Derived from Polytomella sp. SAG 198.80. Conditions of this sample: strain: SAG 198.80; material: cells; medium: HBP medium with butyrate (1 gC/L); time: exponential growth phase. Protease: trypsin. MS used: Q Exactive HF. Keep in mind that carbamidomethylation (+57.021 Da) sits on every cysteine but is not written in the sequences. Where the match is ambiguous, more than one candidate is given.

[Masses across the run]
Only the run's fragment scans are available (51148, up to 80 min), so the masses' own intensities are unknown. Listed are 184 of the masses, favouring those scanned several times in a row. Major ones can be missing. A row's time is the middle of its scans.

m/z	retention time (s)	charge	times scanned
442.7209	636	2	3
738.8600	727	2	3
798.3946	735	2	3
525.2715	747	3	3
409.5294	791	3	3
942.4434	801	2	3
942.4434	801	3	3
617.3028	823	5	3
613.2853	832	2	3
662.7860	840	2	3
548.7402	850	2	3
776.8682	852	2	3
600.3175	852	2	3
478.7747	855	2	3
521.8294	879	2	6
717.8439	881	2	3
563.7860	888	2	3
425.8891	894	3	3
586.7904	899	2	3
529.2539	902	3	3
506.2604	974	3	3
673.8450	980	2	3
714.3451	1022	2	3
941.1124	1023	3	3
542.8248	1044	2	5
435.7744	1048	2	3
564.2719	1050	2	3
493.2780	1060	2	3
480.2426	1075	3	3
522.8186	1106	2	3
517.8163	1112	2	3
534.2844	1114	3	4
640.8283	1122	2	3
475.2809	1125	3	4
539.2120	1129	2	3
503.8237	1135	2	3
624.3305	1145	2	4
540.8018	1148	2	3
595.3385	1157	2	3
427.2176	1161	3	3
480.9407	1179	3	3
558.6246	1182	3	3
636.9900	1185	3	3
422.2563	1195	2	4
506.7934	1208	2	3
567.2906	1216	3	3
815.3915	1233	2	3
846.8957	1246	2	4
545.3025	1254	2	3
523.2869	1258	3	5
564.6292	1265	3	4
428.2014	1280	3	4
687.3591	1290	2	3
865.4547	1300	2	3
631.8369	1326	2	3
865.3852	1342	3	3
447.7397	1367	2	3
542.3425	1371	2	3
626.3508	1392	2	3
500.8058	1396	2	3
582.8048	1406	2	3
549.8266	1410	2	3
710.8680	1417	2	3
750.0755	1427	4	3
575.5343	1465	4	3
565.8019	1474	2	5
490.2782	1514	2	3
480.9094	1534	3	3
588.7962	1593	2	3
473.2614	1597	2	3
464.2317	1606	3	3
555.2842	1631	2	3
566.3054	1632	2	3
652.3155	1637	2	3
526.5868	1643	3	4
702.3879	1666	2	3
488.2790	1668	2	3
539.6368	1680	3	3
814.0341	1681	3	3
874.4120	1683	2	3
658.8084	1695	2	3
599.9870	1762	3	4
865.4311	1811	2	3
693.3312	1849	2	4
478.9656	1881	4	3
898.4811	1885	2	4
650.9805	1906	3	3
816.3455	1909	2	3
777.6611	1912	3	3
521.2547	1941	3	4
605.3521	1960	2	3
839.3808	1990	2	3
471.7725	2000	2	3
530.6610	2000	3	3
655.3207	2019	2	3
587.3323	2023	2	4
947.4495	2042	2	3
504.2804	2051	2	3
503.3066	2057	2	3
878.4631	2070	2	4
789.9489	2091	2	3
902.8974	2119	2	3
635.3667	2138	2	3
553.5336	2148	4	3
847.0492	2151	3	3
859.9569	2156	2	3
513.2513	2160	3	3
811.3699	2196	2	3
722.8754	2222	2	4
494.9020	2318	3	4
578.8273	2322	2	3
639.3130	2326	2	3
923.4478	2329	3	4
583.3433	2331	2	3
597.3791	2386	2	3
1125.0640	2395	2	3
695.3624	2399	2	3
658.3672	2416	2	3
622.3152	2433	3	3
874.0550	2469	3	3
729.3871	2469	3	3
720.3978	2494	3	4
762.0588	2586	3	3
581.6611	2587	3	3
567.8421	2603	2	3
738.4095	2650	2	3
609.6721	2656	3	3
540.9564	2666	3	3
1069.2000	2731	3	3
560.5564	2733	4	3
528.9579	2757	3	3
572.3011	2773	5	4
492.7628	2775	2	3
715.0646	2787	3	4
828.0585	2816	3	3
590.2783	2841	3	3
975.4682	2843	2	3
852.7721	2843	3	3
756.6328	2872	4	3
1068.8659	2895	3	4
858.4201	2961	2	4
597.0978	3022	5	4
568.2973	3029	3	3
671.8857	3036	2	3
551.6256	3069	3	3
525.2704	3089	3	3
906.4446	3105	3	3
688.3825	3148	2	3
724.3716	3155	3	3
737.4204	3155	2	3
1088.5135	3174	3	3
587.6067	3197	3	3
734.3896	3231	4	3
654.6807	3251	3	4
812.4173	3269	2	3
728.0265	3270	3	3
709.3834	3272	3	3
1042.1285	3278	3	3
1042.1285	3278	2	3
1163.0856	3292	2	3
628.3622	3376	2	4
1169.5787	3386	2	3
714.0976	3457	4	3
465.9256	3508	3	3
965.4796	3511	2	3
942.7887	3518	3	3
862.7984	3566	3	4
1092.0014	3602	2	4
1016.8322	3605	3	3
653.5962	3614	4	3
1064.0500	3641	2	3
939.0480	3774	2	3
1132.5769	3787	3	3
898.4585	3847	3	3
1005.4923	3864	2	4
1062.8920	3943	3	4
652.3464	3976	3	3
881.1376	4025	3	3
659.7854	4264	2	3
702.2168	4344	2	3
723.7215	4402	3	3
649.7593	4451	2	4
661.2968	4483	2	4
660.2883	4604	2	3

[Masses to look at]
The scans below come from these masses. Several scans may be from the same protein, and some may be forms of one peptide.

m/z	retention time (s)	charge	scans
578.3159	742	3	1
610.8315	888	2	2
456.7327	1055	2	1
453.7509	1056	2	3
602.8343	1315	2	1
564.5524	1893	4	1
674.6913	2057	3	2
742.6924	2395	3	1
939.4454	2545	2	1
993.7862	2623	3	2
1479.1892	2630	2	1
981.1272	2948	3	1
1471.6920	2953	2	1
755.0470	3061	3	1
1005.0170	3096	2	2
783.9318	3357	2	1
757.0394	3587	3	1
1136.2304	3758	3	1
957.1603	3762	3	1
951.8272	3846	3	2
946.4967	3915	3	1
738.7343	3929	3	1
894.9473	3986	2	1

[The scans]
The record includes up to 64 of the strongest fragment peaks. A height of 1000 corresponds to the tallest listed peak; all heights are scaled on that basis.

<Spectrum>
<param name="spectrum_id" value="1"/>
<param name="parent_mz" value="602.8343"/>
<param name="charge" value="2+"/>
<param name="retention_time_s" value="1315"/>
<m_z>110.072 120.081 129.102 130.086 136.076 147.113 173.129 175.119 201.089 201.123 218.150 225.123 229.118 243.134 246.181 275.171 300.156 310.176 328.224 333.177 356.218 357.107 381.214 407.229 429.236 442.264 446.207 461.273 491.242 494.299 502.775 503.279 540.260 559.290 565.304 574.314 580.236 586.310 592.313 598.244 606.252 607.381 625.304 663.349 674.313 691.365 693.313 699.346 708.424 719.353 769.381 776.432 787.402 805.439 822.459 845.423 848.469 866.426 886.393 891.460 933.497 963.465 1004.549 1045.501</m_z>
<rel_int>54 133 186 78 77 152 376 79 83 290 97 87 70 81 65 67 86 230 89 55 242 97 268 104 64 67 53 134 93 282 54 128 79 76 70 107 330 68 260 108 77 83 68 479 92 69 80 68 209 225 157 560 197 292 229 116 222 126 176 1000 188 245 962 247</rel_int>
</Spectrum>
Candidates:
- TVIDLAMKDAK	0.99
Protein: Elongation factor Tu, chloroplastic (PPAR00522_LOCUS3207, A0A6U0UDS7, Polytomella parva)
Fragment matches: 147.113 = y(1); 218.150 = y(2); 333.177 = y(3); 461.273 = y(4); 592.313 = y(5); 663.349 = y(6); 776.432 = y(7); 891.460 = y(8); 1004.549 = y(9); 502.775 = y(9)++; 201.123 = b(2); 429.236 = b(4); 129.102 = y(1)-H2O; 130.086 = y(1)-NH3; 173.129 = a(2); 229.118 = ID internal; 300.156 = DLA internal; 446.207 = AMKD internal

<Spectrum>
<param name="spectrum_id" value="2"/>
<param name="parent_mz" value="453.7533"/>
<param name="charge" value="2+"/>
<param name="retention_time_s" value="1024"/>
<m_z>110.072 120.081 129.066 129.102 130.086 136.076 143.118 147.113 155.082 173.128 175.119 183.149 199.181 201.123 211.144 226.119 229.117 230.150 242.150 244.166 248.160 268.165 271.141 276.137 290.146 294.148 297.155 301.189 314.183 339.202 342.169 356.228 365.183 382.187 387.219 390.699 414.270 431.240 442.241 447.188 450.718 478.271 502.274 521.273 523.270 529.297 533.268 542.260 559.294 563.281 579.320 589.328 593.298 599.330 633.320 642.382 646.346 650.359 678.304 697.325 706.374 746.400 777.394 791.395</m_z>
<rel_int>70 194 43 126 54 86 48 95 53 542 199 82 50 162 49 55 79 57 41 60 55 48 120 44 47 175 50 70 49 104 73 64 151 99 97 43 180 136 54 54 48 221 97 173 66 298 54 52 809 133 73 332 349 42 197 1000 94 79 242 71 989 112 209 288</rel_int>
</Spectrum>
Relative to scan 1, the neutral mass is about 298.16 Da lighter. Shared peaks include scan 1's b(2) and y(1). Moved by the same mass: scan 1's y(5) to 294.148 (y(2) here), y(6) to 365.183 (y(3) here), y(7) to 478.271 (y(4) here), y(8) to 593.298 (y(5) here), y(9) to 706.374 (y(6) here).
Candidates:
- TVIDLAM(ox)K	0.99
Protein: Elongation factor Tu, chloroplastic (PPAR00522_LOCUS3207, A0A6U0UDS7, Polytomella parva)
Fragment matches: 147.113 = y(1); 294.148 = y(2); 365.183 = y(3); 478.271 = y(4); 593.298 = y(5); 297.155 = y(5)++; 706.374 = y(6); 201.123 = b(2); 129.102 = y(1)-H2O; 130.086 = y(1)-NH3; 230.150 = y(2)-CH4SO; 276.137 = y(2)-H2O; 301.189 = y(3)-CH4SO; 414.270 = y(4)-CH4SO; 529.297 = y(5)-CH4SO; 642.382 = y(6)-CH4SO; 173.128 = a(2); 447.188 = DLAM(ox) internal

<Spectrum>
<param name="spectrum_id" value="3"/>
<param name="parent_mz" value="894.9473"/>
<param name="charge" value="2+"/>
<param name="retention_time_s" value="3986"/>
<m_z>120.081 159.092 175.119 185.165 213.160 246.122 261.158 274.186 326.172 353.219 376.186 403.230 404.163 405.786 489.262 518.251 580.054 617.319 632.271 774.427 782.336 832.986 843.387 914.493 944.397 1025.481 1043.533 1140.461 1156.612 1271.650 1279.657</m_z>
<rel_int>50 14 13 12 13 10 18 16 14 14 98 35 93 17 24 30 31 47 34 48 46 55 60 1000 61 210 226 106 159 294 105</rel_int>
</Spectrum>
Candidates: none found

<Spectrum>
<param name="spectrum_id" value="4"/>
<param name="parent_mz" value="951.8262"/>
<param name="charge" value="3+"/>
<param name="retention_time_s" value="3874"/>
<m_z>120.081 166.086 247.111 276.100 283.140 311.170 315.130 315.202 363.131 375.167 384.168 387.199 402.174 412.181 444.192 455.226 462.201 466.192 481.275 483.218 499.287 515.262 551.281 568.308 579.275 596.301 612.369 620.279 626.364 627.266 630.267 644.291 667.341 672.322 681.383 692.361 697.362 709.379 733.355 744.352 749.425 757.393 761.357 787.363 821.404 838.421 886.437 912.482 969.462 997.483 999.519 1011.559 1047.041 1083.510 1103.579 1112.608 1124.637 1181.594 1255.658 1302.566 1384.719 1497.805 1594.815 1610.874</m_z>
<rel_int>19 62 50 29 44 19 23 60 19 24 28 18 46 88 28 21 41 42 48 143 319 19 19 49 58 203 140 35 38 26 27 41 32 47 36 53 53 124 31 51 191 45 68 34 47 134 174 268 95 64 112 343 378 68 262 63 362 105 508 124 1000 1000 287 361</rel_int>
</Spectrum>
Candidates:
- VM(ox)QSWLPANEALLEMIVYHLPSPAK	0.99
Protein: Elongation factor Tu, chloroplastic (PPAR00522_LOCUS3207, A0A6U0UDS7, Polytomella parva)
Fragment matches: 315.202 = y(3); 499.287 = y(5); 612.369 = y(6); 749.425 = y(7); 912.482 = y(8); 1011.559 = y(9); 1124.637 = y(10); 1255.658 = y(11); 1384.719 = y(12); 1497.805 = y(13); 1610.874 = y(14); 1047.041 = y(19)++; 1103.579 = y(20)++; 247.111 = b(2); 375.167 = b(3); 462.201 = b(4); 761.357 = b(6); 481.275 = y(5)-H2O; 311.170 = b(3)-CH4SO; 444.192 = b(4)-H2O; 630.267 = b(5)-H2O; 697.362 = b(6)-CH4SO; 276.100 = M(ox)Q internal; 283.140 = PAN internal; 315.130 = ANE internal; 363.131 = M(ox)QS internal; 387.199 = SWL internal; 402.174 = QSW internal; 412.181 = PANE internal; 483.218 = PANEA internal; 515.262 = QSWL internal; 596.301 = PANEAL internal

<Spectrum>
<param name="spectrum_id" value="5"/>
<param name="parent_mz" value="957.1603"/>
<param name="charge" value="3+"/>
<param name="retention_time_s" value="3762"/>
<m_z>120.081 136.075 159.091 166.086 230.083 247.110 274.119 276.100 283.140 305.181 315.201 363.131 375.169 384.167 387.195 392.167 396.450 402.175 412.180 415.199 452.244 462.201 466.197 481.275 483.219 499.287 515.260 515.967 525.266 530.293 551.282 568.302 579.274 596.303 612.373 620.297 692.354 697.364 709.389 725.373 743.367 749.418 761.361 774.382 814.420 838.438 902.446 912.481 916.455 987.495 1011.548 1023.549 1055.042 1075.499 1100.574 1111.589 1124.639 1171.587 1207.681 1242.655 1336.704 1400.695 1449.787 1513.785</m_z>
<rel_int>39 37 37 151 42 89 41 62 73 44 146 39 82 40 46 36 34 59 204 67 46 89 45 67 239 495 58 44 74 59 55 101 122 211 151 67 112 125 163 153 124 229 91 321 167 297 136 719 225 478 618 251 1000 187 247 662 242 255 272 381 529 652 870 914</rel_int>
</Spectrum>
Against scan 4, the neutral mass is about 16.00 Da heavier. Recurring here: scan 4's b(6), y(3), y(5), y(6), y(7), y(8), y(9) and y(10). Moved by the same mass, divided by the ion's charge: scan 4's y(12) to 1400.695, y(13) to 1513.785, y(19)++ to 1055.042, y(20)++ to 1111.589.
Candidates:
- VM(ox)QSWLPANEALLEM(ox)IVYHLPSPAK	0.99
Protein: Elongation factor Tu, chloroplastic (PPAR00522_LOCUS3207, A0A6U0UDS7, Polytomella parva)
Fragment matches: 315.201 = y(3); 499.287 = y(5); 612.373 = y(6); 749.418 = y(7); 912.481 = y(8); 1011.548 = y(9); 1124.639 = y(10); 1400.695 = y(12); 1513.785 = y(13); 1055.042 = y(19)++; 1111.589 = y(20)++; 247.110 = b(2); 375.169 = b(3); 462.201 = b(4); 761.361 = b(6); 481.275 = y(5)-H2O; 1207.681 = y(11)-CH4SO; 692.354 = y(12)-NH3++; 697.364 = b(6)-CH4SO; 743.367 = b(6)-H2O; 274.119 = SW internal; 276.100 = M(ox)Q internal; 283.140 = PAN internal; 363.131 = M(ox)QS internal; 384.167 = QSW-H2O internal; 402.175 = QSW internal; 412.180 = PANE internal; 483.219 = PANEA internal; 515.260 = QSWL internal; 596.303 = PANEAL internal; 136.075 = Imm-Y; 159.091 = Imm-W

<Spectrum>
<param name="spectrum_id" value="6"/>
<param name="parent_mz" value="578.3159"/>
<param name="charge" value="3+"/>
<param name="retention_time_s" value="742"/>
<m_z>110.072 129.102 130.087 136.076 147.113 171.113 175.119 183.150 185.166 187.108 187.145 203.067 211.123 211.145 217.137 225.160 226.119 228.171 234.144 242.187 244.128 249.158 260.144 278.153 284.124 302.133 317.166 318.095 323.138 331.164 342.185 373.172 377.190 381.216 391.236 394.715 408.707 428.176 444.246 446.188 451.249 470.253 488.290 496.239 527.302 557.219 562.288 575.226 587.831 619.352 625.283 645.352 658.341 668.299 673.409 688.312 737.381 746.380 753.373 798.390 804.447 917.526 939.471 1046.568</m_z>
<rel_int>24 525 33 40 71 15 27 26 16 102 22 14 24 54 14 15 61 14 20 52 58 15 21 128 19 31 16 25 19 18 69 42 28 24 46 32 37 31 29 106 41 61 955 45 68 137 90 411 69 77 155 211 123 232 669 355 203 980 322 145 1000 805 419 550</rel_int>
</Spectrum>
Candidates:
- LKSDDKELMGKPLMK	0.99
Protein: Elongation factor Tu, chloroplastic (PPAR00522_LOCUS3207, A0A6U0UDS7, Polytomella parva)
Fragment matches: 147.113 = y(1); 278.153 = y(2); 391.236 = y(3); 488.290 = y(4); 673.409 = y(6); 804.447 = y(7); 917.526 = y(8); 1046.568 = y(9); 587.831 = y(10)++; 645.352 = y(11)++; 746.380 = y(13)++; 242.187 = b(2); 444.246 = b(4); 408.707 = b(7)++; 129.102 = y(1)-H2O; 130.087 = y(1)-NH3; 260.144 = y(2)-H2O; 737.381 = y(13)-H2O++; 225.160 = b(2)-NH3; 798.390 = b(7)-H2O; 183.150 = PL-CO internal; 203.067 = SD internal; 211.145 = PL internal; 244.128 = DK internal; 317.166 = MGK internal; 318.095 = SDD internal; 342.185 = PLM internal; 373.172 = DKE internal; 446.188 = KSDD internal

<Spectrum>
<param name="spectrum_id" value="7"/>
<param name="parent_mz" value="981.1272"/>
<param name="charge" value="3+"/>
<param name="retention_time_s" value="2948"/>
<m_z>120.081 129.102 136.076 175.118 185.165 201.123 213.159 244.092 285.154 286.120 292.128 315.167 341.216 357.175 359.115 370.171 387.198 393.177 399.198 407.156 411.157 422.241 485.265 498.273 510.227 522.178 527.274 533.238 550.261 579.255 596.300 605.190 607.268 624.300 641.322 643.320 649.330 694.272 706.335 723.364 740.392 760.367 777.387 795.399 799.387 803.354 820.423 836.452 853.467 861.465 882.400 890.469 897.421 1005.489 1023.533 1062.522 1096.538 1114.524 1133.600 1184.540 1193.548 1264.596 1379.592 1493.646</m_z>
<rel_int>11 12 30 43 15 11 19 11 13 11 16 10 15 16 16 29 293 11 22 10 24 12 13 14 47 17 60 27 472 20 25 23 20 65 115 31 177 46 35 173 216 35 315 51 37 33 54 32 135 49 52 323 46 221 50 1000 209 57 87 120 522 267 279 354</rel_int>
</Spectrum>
Candidates:
- VIENANVIMATYQDDAMGDIQVYPDR	0.99
Protein: Elongation factor Tu, chloroplastic (PPAR00522_LOCUS3207, A0A6U0UDS7, Polytomella parva)
Fragment matches: 175.118 = y(1); 387.198 = y(3); 550.261 = y(4); 649.330 = y(5); 777.387 = y(6); 890.469 = y(7); 1005.489 = y(8); 1062.522 = y(9); 1193.548 = y(10); 1264.596 = y(11); 213.159 = b(2); 527.274 = b(5); 641.322 = b(6); 740.392 = b(7); 853.467 = b(8); 370.171 = y(3)-NH3; 533.238 = y(4)-NH3; 760.367 = y(6)-NH3; 803.354 = y(14)-NH3++; 624.300 = b(6)-NH3; 723.364 = b(7)-NH3; 836.452 = b(8)-NH3; 185.165 = a(2); 244.092 = EN internal; 285.154 = ANV internal; 292.128 = YQ internal; 341.216 = IQV internal; 357.175 = IEN internal; 393.177 = TYQ internal; 399.198 = NANV internal; 407.156 = YQD internal; 522.178 = YQDD internal; 136.076 = Imm-Y

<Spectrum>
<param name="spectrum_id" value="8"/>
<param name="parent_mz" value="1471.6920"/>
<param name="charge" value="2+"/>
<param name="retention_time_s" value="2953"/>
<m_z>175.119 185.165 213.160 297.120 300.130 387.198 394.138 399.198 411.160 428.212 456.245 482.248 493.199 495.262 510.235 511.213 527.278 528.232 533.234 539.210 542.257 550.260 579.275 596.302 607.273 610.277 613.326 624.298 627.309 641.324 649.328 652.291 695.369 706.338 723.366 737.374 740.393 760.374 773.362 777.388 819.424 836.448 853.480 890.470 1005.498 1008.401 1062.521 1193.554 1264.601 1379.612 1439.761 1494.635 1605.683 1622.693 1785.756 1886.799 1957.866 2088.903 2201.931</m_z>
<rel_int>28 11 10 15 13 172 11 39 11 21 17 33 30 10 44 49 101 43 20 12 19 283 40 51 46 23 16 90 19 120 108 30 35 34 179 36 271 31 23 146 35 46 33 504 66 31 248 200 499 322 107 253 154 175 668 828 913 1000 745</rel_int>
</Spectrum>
Candidates:
- VIENANVIMATYQDDAMGDIQVYPDR as its M+1 isotope	0.99
Protein: Elongation factor Tu, chloroplastic (PPAR00522_LOCUS3207, A0A6U0UDS7, Polytomella parva)
Fragment matches: 175.119 = y(1); 387.198 = y(3); 550.260 = y(4); 649.328 = y(5); 777.388 = y(6); 890.470 = y(7); 1005.498 = y(8); 1062.521 = y(9); 1193.554 = y(10); 1264.601 = y(11); 1379.612 = y(12); 1494.635 = y(13); 1622.693 = y(14); 1785.756 = y(15); 1886.799 = y(16); 1957.866 = y(17); 2088.903 = y(18); 213.160 = b(2); 456.245 = b(4); 527.278 = b(5); 641.324 = b(6); 740.393 = b(7); 853.480 = b(8); 533.234 = y(4)-NH3; 1605.683 = y(14)-NH3; 624.298 = b(6)-NH3; 723.366 = b(7)-NH3; 836.448 = b(8)-NH3; 185.165 = a(2); 613.326 = a(6); 300.130 = NAN internal; 399.198 = NANV internal; 428.212 = IENA internal

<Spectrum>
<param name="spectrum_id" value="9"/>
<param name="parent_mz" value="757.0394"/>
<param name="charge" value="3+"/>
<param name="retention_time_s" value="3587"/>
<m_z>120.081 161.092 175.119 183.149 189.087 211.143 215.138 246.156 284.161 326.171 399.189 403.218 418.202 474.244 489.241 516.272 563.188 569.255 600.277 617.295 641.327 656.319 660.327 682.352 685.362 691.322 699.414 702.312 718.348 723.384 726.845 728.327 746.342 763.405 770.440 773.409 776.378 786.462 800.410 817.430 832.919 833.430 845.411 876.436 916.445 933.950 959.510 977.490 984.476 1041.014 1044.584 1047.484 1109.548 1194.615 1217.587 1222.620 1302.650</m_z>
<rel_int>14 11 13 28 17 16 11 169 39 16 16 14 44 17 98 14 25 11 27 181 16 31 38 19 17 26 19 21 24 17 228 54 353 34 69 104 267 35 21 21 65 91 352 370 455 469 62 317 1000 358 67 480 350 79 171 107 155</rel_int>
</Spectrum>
Candidates: unassigned

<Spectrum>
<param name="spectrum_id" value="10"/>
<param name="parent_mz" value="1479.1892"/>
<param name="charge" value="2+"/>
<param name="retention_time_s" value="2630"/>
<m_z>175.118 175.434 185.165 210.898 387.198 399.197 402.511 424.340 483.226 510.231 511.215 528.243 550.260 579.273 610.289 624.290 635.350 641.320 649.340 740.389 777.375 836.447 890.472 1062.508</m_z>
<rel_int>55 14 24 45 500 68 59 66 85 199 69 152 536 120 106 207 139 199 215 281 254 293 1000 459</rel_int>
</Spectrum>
Against scan 7, the neutral mass is about 16.00 Da heavier. Shared peaks include scan 7's b(7), y(1), y(3), y(4), y(5), y(6), y(7) and y(9).
Candidates:
- VIENANVIM(ox)ATYQDDAMGDIQVYPDR	0.50
- VIENANVIMATYQDDAM(ox)GDIQVYPDR	0.40
Too few site-determining ions to place the modification firmly.
Protein: Elongation factor Tu, chloroplastic (PPAR00522_LOCUS3207, A0A6U0UDS7, Polytomella parva)
Fragment matches for the leading candidate: 175.118 = y(1); 387.198 = y(3); 550.260 = y(4); 649.340 = y(5); 777.375 = y(6); 890.472 = y(7); 1062.508 = y(9); 641.320 = b(6); 740.389 = b(7); 624.290 = b(6)-NH3; 836.447 = b(8)-NH3; 185.165 = a(2); 399.197 = NANV internal

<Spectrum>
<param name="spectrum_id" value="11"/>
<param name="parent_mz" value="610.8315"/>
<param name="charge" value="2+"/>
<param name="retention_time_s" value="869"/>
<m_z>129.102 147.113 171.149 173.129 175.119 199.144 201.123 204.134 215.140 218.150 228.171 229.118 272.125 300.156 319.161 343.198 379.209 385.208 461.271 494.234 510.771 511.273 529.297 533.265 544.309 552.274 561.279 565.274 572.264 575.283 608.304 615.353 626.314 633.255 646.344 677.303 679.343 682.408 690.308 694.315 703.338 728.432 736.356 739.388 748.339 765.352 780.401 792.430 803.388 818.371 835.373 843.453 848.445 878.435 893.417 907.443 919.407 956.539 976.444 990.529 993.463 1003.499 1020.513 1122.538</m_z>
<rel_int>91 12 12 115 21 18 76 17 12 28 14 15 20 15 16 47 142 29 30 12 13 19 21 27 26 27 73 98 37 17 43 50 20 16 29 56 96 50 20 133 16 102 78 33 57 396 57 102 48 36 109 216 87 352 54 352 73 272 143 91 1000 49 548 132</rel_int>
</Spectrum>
Relative to scan 1, the neutral mass is about 15.99 Da heavier. Recurring here: that scan's b(2), y(1), y(2) and y(4). Moved by the same mass, divided by the ion's charge: scan 1's y(5) to 608.304, y(6) to 679.343, y(7) to 792.430, y(8) to 907.443, y(9)++ to 510.771.
Candidates:
- TVIDLAM(ox)KDAK	0.99
Protein: Elongation factor Tu, chloroplastic (PPAR00522_LOCUS3207, A0A6U0UDS7, Polytomella parva)
Fragment matches: 147.113 = y(1); 218.150 = y(2); 461.271 = y(4); 608.304 = y(5); 679.343 = y(6); 792.430 = y(7); 907.443 = y(8); 510.771 = y(9)++; 201.123 = b(2); 1003.499 = b(9); 129.102 = y(1)-H2O; 544.309 = y(5)-CH4SO; 728.432 = y(7)-CH4SO; 843.453 = y(8)-CH4SO; 956.539 = y(9)-CH4SO; 173.129 = a(2)
Likely interfering peptide: VKDIAEADFGR (2+), giving 175.119 = y(1); 228.171 = b(2); 343.198 = b(3); 379.209 = y(3); 494.234 = y(4); 565.274 = y(5); 694.315 = y(6); 765.352 = y(7); 878.435 = y(8); 993.463 = y(9)

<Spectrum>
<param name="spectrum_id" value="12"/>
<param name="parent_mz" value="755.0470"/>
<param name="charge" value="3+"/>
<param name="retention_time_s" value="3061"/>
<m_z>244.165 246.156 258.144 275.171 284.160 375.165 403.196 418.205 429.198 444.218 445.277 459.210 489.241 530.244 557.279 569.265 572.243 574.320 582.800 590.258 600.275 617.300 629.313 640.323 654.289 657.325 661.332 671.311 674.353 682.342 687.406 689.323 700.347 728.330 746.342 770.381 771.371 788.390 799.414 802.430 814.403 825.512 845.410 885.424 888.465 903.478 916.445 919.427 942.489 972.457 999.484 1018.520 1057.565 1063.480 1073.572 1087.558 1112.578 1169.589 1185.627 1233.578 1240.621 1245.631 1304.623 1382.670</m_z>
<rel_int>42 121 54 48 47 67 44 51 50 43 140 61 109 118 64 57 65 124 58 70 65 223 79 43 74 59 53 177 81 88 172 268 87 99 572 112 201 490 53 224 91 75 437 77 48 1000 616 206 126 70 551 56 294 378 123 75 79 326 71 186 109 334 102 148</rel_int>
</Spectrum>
Candidates:
- STLTDSLVAAAGIM(ox)AVEQAGDAR	0.99
Protein: Elongation factor Tu, chloroplastic (PPAR00522_LOCUS3207, A0A6U0UDS7, Polytomella parva)
Fragment matches: 246.156 = y(2); 418.205 = y(4); 489.241 = y(5); 617.300 = y(6); 746.342 = y(7); 845.410 = y(8); 916.445 = y(9); 1063.480 = y(10); 1233.578 = y(12); 1304.623 = y(13); 888.465 = b(9); 1087.558 = b(12); 600.275 = y(6)-NH3; 728.330 = y(7)-H2O; 999.484 = y(10)-CH4SO; 1169.589 = y(12)-CH4SO; 1240.621 = y(13)-CH4SO; 284.160 = b(3)-H2O; 700.347 = b(7)-H2O; 799.414 = b(8)-H2O

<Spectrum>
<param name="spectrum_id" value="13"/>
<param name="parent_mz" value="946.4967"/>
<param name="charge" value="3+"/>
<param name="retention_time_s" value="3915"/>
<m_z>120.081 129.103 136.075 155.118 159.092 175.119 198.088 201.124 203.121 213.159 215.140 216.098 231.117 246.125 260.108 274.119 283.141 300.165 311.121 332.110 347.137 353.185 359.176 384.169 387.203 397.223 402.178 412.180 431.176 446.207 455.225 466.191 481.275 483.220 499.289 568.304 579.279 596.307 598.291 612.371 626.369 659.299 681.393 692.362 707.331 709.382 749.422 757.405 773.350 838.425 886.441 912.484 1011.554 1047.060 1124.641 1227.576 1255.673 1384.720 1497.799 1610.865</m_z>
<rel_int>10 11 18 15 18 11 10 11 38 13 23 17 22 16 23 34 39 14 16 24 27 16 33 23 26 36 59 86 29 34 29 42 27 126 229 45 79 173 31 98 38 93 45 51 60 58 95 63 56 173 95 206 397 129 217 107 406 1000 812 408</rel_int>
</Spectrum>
Compared with scan 4, the neutral mass is about 15.99 Da lighter. Recurring here: that scan's y(8), y(9), y(10), y(11), y(12), y(13), y(14) and y(19)++. Shifted by that mass: scan 4's b(2) to 231.117, b(3) to 359.176, b(4) to 446.207.
Candidates:
- VMQSWLPANEALLEMIVYHLPSPAK	0.99
Protein: Elongation factor Tu, chloroplastic (PPAR00522_LOCUS3207, A0A6U0UDS7, Polytomella parva)
Fragment matches: 499.289 = y(5); 612.371 = y(6); 749.422 = y(7); 912.484 = y(8); 1011.554 = y(9); 1124.641 = y(10); 1255.673 = y(11); 1384.720 = y(12); 1497.799 = y(13); 1610.865 = y(14); 1047.060 = y(19)++; 231.117 = b(2); 359.176 = b(3); 446.207 = b(4); 1227.576 = b(11); 129.103 = y(1)-H2O; 201.124 = y(2)-NH3; 481.275 = y(5)-H2O; 203.121 = a(2); 198.088 = QS-H2O internal; 213.159 = IV internal; 216.098 = QS internal; 274.119 = SW internal; 283.141 = PAN internal; 347.137 = MQS internal; 387.203 = SWL internal; 397.223 = WLP internal; 402.178 = QSW internal; 412.180 = PANE internal; 483.220 = PANEA internal; 136.075 = Imm-Y; 159.092 = Imm-W

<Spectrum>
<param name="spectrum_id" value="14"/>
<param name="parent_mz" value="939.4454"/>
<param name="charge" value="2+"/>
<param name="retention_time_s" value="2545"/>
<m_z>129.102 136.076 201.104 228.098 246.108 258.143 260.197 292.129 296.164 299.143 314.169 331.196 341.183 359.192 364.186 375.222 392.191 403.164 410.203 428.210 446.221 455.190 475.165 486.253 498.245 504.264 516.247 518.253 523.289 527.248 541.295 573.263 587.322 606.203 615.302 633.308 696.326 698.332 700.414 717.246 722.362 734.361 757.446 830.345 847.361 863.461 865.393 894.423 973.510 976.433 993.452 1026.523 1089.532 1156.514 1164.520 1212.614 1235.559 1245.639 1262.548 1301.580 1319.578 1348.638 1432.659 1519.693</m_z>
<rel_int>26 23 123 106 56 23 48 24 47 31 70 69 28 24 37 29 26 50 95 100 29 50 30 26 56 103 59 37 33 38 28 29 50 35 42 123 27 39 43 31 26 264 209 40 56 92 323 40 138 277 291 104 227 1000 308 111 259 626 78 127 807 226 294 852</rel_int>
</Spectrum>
Candidates:
- STGISLYYQMTEEDLK	0.99
Protein: Elongation factor Tu, chloroplastic (PPAR00522_LOCUS3207, A0A6U0UDS7, Polytomella parva)
Fragment matches: 260.197 = y(2); 375.222 = y(3); 504.264 = y(4); 633.308 = y(5); 865.393 = y(7); 993.452 = y(8); 1156.514 = y(9); 1319.578 = y(10); 1432.659 = y(11); 1519.693 = y(12); 246.108 = b(3); 359.192 = b(4); 446.221 = b(5); 722.362 = b(7); 129.102 = y(1)-H2O; 486.253 = y(4)-H2O; 615.302 = y(5)-H2O; 976.433 = y(8)-NH3; 228.098 = b(3)-H2O; 341.183 = b(4)-H2O; 428.210 = b(5)-H2O; 541.295 = b(6)-H2O; 331.196 = a(4); 258.143 = GIS internal; 292.129 = YQ internal; 364.186 = SLY internal; 455.190 = YYQ internal; 475.165 = TEED internal; 527.248 = SLYY internal; 136.076 = Imm-Y

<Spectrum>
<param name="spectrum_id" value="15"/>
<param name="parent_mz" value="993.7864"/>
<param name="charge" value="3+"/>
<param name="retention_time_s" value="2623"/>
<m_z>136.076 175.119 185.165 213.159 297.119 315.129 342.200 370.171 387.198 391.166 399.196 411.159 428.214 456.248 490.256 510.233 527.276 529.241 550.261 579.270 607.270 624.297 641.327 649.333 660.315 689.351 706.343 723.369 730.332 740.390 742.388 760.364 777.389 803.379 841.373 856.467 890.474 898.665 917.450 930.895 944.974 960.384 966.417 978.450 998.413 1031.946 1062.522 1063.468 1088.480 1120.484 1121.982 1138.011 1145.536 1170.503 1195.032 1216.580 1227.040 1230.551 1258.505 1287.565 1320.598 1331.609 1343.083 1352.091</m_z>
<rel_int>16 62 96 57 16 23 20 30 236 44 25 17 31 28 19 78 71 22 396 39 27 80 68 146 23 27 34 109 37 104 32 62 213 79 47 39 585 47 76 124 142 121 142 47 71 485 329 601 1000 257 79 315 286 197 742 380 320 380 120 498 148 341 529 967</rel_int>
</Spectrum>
Against scan 7, the neutral mass is about 37.98 Da heavier. Shared peaks include that scan's b(7), y(1), y(3), y(4), y(5), y(6), y(7) and y(9).
Candidates:
- VIENANVIMATYQDDAM(ox)GDIQVYPDR and a sodium ion in place of a proton (+21.982 Da), position not fixed by the fragments	0.75
- VIENANVIM(ox)ATYQDDAMGDIQVYPDR plus a sodium ion in place of a proton (+21.982 Da), site not determined	0.15
Too few site-determining ions to place the modification firmly.
Protein: Elongation factor Tu, chloroplastic (PPAR00522_LOCUS3207, A0A6U0UDS7, Polytomella parva)
Fragment matches for the leading candidate: 175.119 = y(1); 387.198 = y(3); 550.261 = y(4); 649.333 = y(5); 777.389 = y(6); 890.474 = y(7); 1062.522 = y(9); 998.413 = y(17)++; 1120.484 = y(19)++; 1227.040 = y(21)++; 213.159 = b(2); 342.200 = b(3); 456.248 = b(4); 641.327 = b(6); 740.390 = b(7); 370.171 = y(3)-NH3; 760.364 = y(6)-NH3; 966.417 = y(17)-CH4SO++; 1088.480 = y(19)-CH4SO++; 624.297 = b(6)-NH3; 723.369 = b(7)-NH3; 185.165 = a(2); 297.119 = ENA-H2O internal; 315.129 = ENA internal; 399.196 = NANV internal; 428.214 = IENA internal; 136.076 = Imm-Y

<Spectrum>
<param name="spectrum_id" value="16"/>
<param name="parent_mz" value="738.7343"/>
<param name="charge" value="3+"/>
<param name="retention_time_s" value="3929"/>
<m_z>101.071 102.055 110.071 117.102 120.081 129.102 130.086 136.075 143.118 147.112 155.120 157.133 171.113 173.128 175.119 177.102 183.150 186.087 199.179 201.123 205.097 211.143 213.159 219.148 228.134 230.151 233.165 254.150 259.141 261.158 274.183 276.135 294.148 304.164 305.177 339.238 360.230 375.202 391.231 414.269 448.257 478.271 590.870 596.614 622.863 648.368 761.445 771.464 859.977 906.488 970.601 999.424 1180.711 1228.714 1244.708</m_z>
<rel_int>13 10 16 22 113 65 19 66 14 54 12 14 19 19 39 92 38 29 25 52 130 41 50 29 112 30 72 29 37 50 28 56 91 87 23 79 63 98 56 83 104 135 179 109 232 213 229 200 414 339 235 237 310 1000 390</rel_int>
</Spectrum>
Against scan 2, this peptide measures about 1307.69 Da heavier. Recurring here: scan 2's y(1), y(2) and y(4).
Candidates:
- GFVQFIYDPIKTVIDLAM(ox)K	0.90
Protein: Elongation factor Tu, chloroplastic (PPAR00522_LOCUS3207, A0A6U0UDS7, Polytomella parva)
Fragment matches: 147.112 = y(1); 294.148 = y(2); 478.271 = y(4); 906.488 = y(8); 1244.708 = y(11); 622.863 = y(11)++; 205.097 = b(2); 304.164 = b(3); 129.102 = y(1)-H2O; 130.086 = y(1)-NH3; 230.151 = y(2)-CH4SO; 276.135 = y(2)-H2O; 414.269 = y(4)-CH4SO; 590.870 = y(11)-CH4SO++; 177.102 = a(2); 339.238 = PIK internal; 375.202 = FVQ internal; 101.071 = Imm-Q; 120.081 = Imm-F; 136.075 = Imm-Y

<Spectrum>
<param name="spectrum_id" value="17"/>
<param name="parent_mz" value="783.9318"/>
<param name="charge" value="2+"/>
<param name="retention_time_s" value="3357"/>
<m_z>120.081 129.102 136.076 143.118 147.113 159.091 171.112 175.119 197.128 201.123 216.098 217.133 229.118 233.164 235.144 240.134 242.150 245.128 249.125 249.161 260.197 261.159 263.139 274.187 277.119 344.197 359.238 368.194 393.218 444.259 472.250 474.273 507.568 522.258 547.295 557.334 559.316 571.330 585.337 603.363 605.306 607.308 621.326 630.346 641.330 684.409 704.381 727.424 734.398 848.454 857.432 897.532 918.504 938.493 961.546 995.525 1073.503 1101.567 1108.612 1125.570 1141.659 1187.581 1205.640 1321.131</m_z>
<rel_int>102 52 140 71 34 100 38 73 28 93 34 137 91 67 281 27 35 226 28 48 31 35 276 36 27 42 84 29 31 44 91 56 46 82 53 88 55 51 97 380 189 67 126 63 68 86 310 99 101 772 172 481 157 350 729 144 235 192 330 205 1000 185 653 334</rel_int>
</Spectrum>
Candidates:
- YVVPFIGGIVEM(ox)VK	0.99
Protein: C-22 sterol desaturase (PPAR00522_LOCUS12747, A0A7S0V0I1, Polytomella parva)
Fragment matches: 147.113 = y(1); 393.218 = y(3); 522.258 = y(4); 621.326 = y(5); 734.398 = y(6); 848.454 = y(8); 961.546 = y(9); 1108.612 = y(10); 1205.640 = y(11); 263.139 = b(2); 129.102 = y(1)-H2O; 1141.659 = y(11)-CH4SO; 245.128 = b(2)-H2O; 344.197 = b(3)-H2O; 235.144 = a(2); 585.337 = PFIGGI internal; 120.081 = Imm-F; 136.076 = Imm-Y

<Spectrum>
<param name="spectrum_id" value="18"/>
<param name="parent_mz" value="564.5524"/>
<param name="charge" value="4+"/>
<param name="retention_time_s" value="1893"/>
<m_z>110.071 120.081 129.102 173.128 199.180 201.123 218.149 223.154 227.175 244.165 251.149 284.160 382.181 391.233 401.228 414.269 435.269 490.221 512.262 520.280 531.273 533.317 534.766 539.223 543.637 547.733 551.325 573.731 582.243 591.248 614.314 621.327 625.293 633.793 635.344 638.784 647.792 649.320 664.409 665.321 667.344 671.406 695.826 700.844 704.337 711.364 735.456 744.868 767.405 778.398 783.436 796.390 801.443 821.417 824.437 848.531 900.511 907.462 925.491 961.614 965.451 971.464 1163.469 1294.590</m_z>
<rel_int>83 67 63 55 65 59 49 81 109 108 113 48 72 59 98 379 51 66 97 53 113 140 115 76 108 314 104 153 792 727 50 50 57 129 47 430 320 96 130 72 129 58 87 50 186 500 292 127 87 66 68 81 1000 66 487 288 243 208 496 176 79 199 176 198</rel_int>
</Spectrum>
Candidates:
- HIFNHNSEDSLLLALHPVAK	0.99
Protein: C-22 sterol desaturase (PPAR00522_LOCUS12747, A0A7S0V0I1, Polytomella parva)
Fragment matches: 218.149 = y(2); 414.269 = y(4); 551.325 = y(5); 664.409 = y(6); 735.456 = y(7); 848.531 = y(8); 961.614 = y(9); 251.149 = b(2); 512.262 = b(4); 649.320 = b(5); 382.181 = b(6)++; 490.221 = b(8)++; 547.733 = b(9)++; 591.248 = b(10)++; 1294.590 = b(11); 647.792 = b(11)++; 704.337 = b(12)++; 796.390 = b(14)++; 531.273 = b(14)+++; 129.102 = y(1)-H2O; 201.123 = y(2)-NH3; 539.223 = b(9)-NH3++; 1163.469 = b(10)-H2O; 582.243 = b(10)-H2O++; 638.784 = b(11)-H2O++; 695.826 = b(12)-NH3++; 223.154 = a(2); 621.327 = a(5); 199.180 = LL-CO internal; 227.175 = LL internal; 435.269 = LALH internal; 110.071 = Imm-H; 120.081 = Imm-F

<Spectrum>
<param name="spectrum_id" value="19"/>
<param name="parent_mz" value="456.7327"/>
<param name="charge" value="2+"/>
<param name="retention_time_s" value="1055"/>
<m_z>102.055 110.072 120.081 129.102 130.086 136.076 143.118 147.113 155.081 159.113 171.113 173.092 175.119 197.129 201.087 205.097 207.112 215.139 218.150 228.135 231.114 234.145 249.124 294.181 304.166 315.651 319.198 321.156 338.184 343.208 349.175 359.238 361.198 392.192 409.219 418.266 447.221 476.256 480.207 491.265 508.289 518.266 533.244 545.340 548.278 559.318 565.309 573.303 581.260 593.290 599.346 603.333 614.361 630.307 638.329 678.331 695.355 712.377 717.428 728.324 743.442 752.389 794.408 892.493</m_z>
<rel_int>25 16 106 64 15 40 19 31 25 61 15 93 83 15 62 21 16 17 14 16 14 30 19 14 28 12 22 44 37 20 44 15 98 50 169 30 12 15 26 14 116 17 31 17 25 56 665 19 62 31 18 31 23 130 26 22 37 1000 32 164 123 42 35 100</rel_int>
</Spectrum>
Candidates:
- AEFGVAYR	0.99
Protein: C-22 sterol desaturase (PPAR00522_LOCUS12747, A0A7S0V0I1, Polytomella parva)
Fragment matches: 175.119 = y(1); 338.184 = y(2); 409.219 = y(3); 508.289 = y(4); 565.309 = y(5); 712.377 = y(6); 201.087 = b(2); 321.156 = y(2)-NH3; 392.192 = y(3)-NH3; 491.265 = y(4)-NH3; 548.278 = y(5)-NH3; 695.355 = y(6)-NH3; 173.092 = a(2); 143.118 = VA-CO internal; 171.113 = VA internal; 205.097 = FG internal; 228.135 = GVA internal; 304.166 = FGV internal; 102.055 = Imm-E; 120.081 = Imm-F; 136.076 = Imm-Y

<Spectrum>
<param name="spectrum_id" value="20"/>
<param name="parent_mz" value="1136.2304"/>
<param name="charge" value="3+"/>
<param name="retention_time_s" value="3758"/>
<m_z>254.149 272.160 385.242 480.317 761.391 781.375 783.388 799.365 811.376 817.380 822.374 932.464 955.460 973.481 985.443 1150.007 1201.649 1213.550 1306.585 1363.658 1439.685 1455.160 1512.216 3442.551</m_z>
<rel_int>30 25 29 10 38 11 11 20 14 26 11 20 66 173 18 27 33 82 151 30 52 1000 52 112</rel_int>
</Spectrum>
Candidates:
- GTLLIPSLWGASLQGYENAAEFDPDRFGPER	0.90
Protein: C-22 sterol desaturase (PPAR00522_LOCUS12747, A0A7S0V0I1, Polytomella parva)
Fragment matches: 973.481 = y(8); 985.443 = y(17)++; 1213.550 = y(22)++; 1306.585 = y(23)++; 1455.160 = y(26)++; 272.160 = b(3); 385.242 = b(4); 955.460 = y(8)-H2O; 254.149 = b(3)-H2O; 480.317 = b(5)-H2O

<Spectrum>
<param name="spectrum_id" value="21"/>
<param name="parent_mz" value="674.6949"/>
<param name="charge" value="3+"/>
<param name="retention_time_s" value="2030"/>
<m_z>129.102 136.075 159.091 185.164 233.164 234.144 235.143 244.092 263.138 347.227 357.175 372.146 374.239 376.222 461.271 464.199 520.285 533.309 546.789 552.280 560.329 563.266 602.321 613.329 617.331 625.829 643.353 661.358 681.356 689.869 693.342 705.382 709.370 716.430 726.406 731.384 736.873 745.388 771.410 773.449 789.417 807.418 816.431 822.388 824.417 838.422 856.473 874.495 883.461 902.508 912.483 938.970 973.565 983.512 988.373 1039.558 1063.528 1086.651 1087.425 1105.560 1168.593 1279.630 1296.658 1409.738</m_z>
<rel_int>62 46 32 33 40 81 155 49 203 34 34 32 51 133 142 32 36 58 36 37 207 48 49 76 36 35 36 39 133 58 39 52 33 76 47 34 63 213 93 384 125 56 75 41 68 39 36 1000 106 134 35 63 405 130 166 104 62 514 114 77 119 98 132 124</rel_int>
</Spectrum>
Candidates:
- KQDQIIQEHLQQWLSK	0.99
Protein: C-22 sterol desaturase (PPAR00522_LOCUS12747, A0A7S0V0I1, Polytomella parva)
Fragment matches: 234.144 = y(2); 347.227 = y(3); 533.309 = y(4); 661.358 = y(5); 789.417 = y(6); 902.508 = y(7); 1039.558 = y(8); 520.285 = y(8)++; 1168.593 = y(9); 1296.658 = y(10); 1409.738 = y(11); 705.382 = y(11)++; 883.461 = y(14)++; 613.329 = b(5); 726.406 = b(6); 983.512 = b(8); 617.331 = b(10)++; 681.356 = b(11)++; 745.388 = b(12)++; 838.422 = b(13)++; 129.102 = y(1)-H2O; 643.353 = y(5)-H2O; 771.410 = y(6)-H2O; 1279.630 = y(10)-NH3; 938.970 = y(15)-NH3++; 552.280 = b(9)-NH3++; 736.873 = b(12)-NH3++; 357.175 = DQI internal; 159.091 = Imm-W

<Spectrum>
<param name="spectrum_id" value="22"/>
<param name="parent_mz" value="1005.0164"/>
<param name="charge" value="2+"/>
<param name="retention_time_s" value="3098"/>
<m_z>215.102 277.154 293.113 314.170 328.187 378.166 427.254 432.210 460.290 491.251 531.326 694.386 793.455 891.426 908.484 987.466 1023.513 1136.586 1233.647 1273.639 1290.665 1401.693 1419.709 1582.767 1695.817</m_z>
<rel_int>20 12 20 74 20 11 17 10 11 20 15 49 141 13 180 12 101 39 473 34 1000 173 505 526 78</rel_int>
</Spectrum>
Candidates:
- VDVLYEGPLDDVYATAIR	0.99
Protein: Elongation factor Tu, chloroplastic (PPAR00522_LOCUS3207, A0A6U0UDS7, Polytomella parva)
Fragment matches: 460.290 = y(4); 531.326 = y(5); 694.386 = y(6); 793.455 = y(7); 908.484 = y(8); 1023.513 = y(9); 1136.586 = y(10); 1233.647 = y(11); 1290.665 = y(12); 1419.709 = y(13); 1582.767 = y(14); 215.102 = b(2); 314.170 = b(3); 427.254 = b(4); 1273.639 = y(12)-NH3; 1401.693 = y(13)-H2O; 277.154 = LY internal; 293.113 = YE internal; 328.187 = DVL internal; 378.166 = DVY internal; 491.251 = DVLY internal

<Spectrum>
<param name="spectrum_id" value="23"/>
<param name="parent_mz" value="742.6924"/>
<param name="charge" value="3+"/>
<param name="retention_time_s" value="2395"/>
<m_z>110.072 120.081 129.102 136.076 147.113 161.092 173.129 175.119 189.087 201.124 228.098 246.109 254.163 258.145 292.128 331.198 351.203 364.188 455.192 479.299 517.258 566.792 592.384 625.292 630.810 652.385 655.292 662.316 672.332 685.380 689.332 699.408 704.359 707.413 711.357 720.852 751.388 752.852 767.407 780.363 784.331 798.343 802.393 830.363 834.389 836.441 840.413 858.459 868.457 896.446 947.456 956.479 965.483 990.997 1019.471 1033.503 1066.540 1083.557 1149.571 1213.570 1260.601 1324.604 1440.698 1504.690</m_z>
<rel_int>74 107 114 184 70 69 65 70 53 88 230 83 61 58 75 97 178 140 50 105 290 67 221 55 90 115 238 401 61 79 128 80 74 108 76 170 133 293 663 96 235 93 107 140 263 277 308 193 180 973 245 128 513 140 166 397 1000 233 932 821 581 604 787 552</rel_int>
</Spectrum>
Relative to scan 14, the neutral mass is about 348.18 Da heavier. The peaks in common include that scan's b(3). Shifted by that mass: that scan's y(7) to 1213.570 (y(10) here), y(9) to 1504.690 (y(12) here).
Candidates:
- STGISLYYQM(ox)TEEDLKGFK	0.99
Protein: Elongation factor Tu, chloroplastic (PPAR00522_LOCUS3207, A0A6U0UDS7, Polytomella parva)
Fragment matches: 147.113 = y(1); 351.203 = y(3); 479.299 = y(4); 592.384 = y(5); 707.413 = y(6); 836.441 = y(7); 965.483 = y(8); 1066.540 = y(9); 1213.570 = y(10); 1504.690 = y(12); 752.852 = y(12)++; 834.389 = y(13)++; 990.997 = y(16)++; 189.087 = b(2); 246.109 = b(3); 129.102 = y(1)-H2O; 1324.604 = y(11)-NH3; 662.316 = y(11)-H2O++; 1440.698 = y(12)-CH4SO; 720.852 = y(12)-CH4SO++; 228.098 = b(3)-H2O; 704.359 = b(7)-H2O; 161.092 = a(2); 173.129 = IS-CO internal; 201.124 = IS internal; 258.145 = GIS internal; 292.128 = YQ internal; 364.188 = SLY internal; 455.192 = YYQ internal; 120.081 = Imm-F; 136.076 = Imm-Y

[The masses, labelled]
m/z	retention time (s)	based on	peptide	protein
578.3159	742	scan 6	LKSDDKELMGKPLMK	Elongation factor Tu, chloroplastic (A0A6U0UDS7)
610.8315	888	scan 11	TVIDLAM(ox)KDAK	Elongation factor Tu, chloroplastic (A0A6U0UDS7)
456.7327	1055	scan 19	AEFGVAYR	C-22 sterol desaturase (A0A7S0V0I1)
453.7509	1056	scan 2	TVIDLAM(ox)K	Elongation factor Tu, chloroplastic (A0A6U0UDS7)
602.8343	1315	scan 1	TVIDLAMKDAK	Elongation factor Tu, chloroplastic (A0A6U0UDS7)
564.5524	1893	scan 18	HIFNHNSEDSLLLALHPVAK	C-22 sterol desaturase (A0A7S0V0I1)
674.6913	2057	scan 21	KQDQIIQEHLQQWLSK	C-22 sterol desaturase (A0A7S0V0I1)
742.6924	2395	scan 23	STGISLYYQM(ox)TEEDLKGFK	Elongation factor Tu, chloroplastic (A0A6U0UDS7)
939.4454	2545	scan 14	STGISLYYQMTEEDLK	Elongation factor Tu, chloroplastic (A0A6U0UDS7)
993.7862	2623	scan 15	VIENANVIMATYQDDAM(ox)GDIQVYPDR and a sodium ion in place of a proton (+21.982 Da), position not fixed by the fragments (site uncertain)	Elongation factor Tu, chloroplastic (A0A6U0UDS7)
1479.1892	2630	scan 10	VIENANVIM(ox)ATYQDDAMGDIQVYPDR (site uncertain)	Elongation factor Tu, chloroplastic (A0A6U0UDS7)
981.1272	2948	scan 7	VIENANVIMATYQDDAMGDIQVYPDR	Elongation factor Tu, chloroplastic (A0A6U0UDS7)
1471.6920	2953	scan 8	VIENANVIMATYQDDAMGDIQVYPDR as its M+1 isotope	Elongation factor Tu, chloroplastic (A0A6U0UDS7)
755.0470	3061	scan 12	STLTDSLVAAAGIM(ox)AVEQAGDAR	Elongation factor Tu, chloroplastic (A0A6U0UDS7)
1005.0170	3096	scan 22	VDVLYEGPLDDVYATAIR	Elongation factor Tu, chloroplastic (A0A6U0UDS7)
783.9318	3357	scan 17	YVVPFIGGIVEM(ox)VK	C-22 sterol desaturase (A0A7S0V0I1)
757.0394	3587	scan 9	not assigned	-
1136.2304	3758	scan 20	GTLLIPSLWGASLQGYENAAEFDPDRFGPER	C-22 sterol desaturase (A0A7S0V0I1)
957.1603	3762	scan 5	VM(ox)QSWLPANEALLEM(ox)IVYHLPSPAK	Elongation factor Tu, chloroplastic (A0A6U0UDS7)
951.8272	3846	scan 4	VM(ox)QSWLPANEALLEMIVYHLPSPAK	Elongation factor Tu, chloroplastic (A0A6U0UDS7)
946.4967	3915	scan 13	VMQSWLPANEALLEMIVYHLPSPAK	Elongation factor Tu, chloroplastic (A0A6U0UDS7)
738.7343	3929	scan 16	GFVQFIYDPIKTVIDLAM(ox)K	Elongation factor Tu, chloroplastic (A0A6U0UDS7)
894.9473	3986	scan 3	not assigned	-

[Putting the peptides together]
- Scans 1, 2, 4, 5, 6, 7, 8, 10, 11, 12, 13, 14, 15, 16, 22 and 23: 10 peptides of Elongation factor Tu, chloroplastic (PPAR00522_LOCUS3207, A0A6U0UDS7, Polytomella parva). These scans cover residues 33-55, 72-90, 181-206, 270-291, 307-321, 323-347 and 353-370 of its 845 residues.
- Scans 17, 18, 19, 20 and 21: 5 peptides of C-22 sterol desaturase (PPAR00522_LOCUS12747, A0A7S0V0I1, Polytomella parva). These scans cover residues 73-86, 124-143, 181-196, 230-237 and 418-448 of its 528 residues.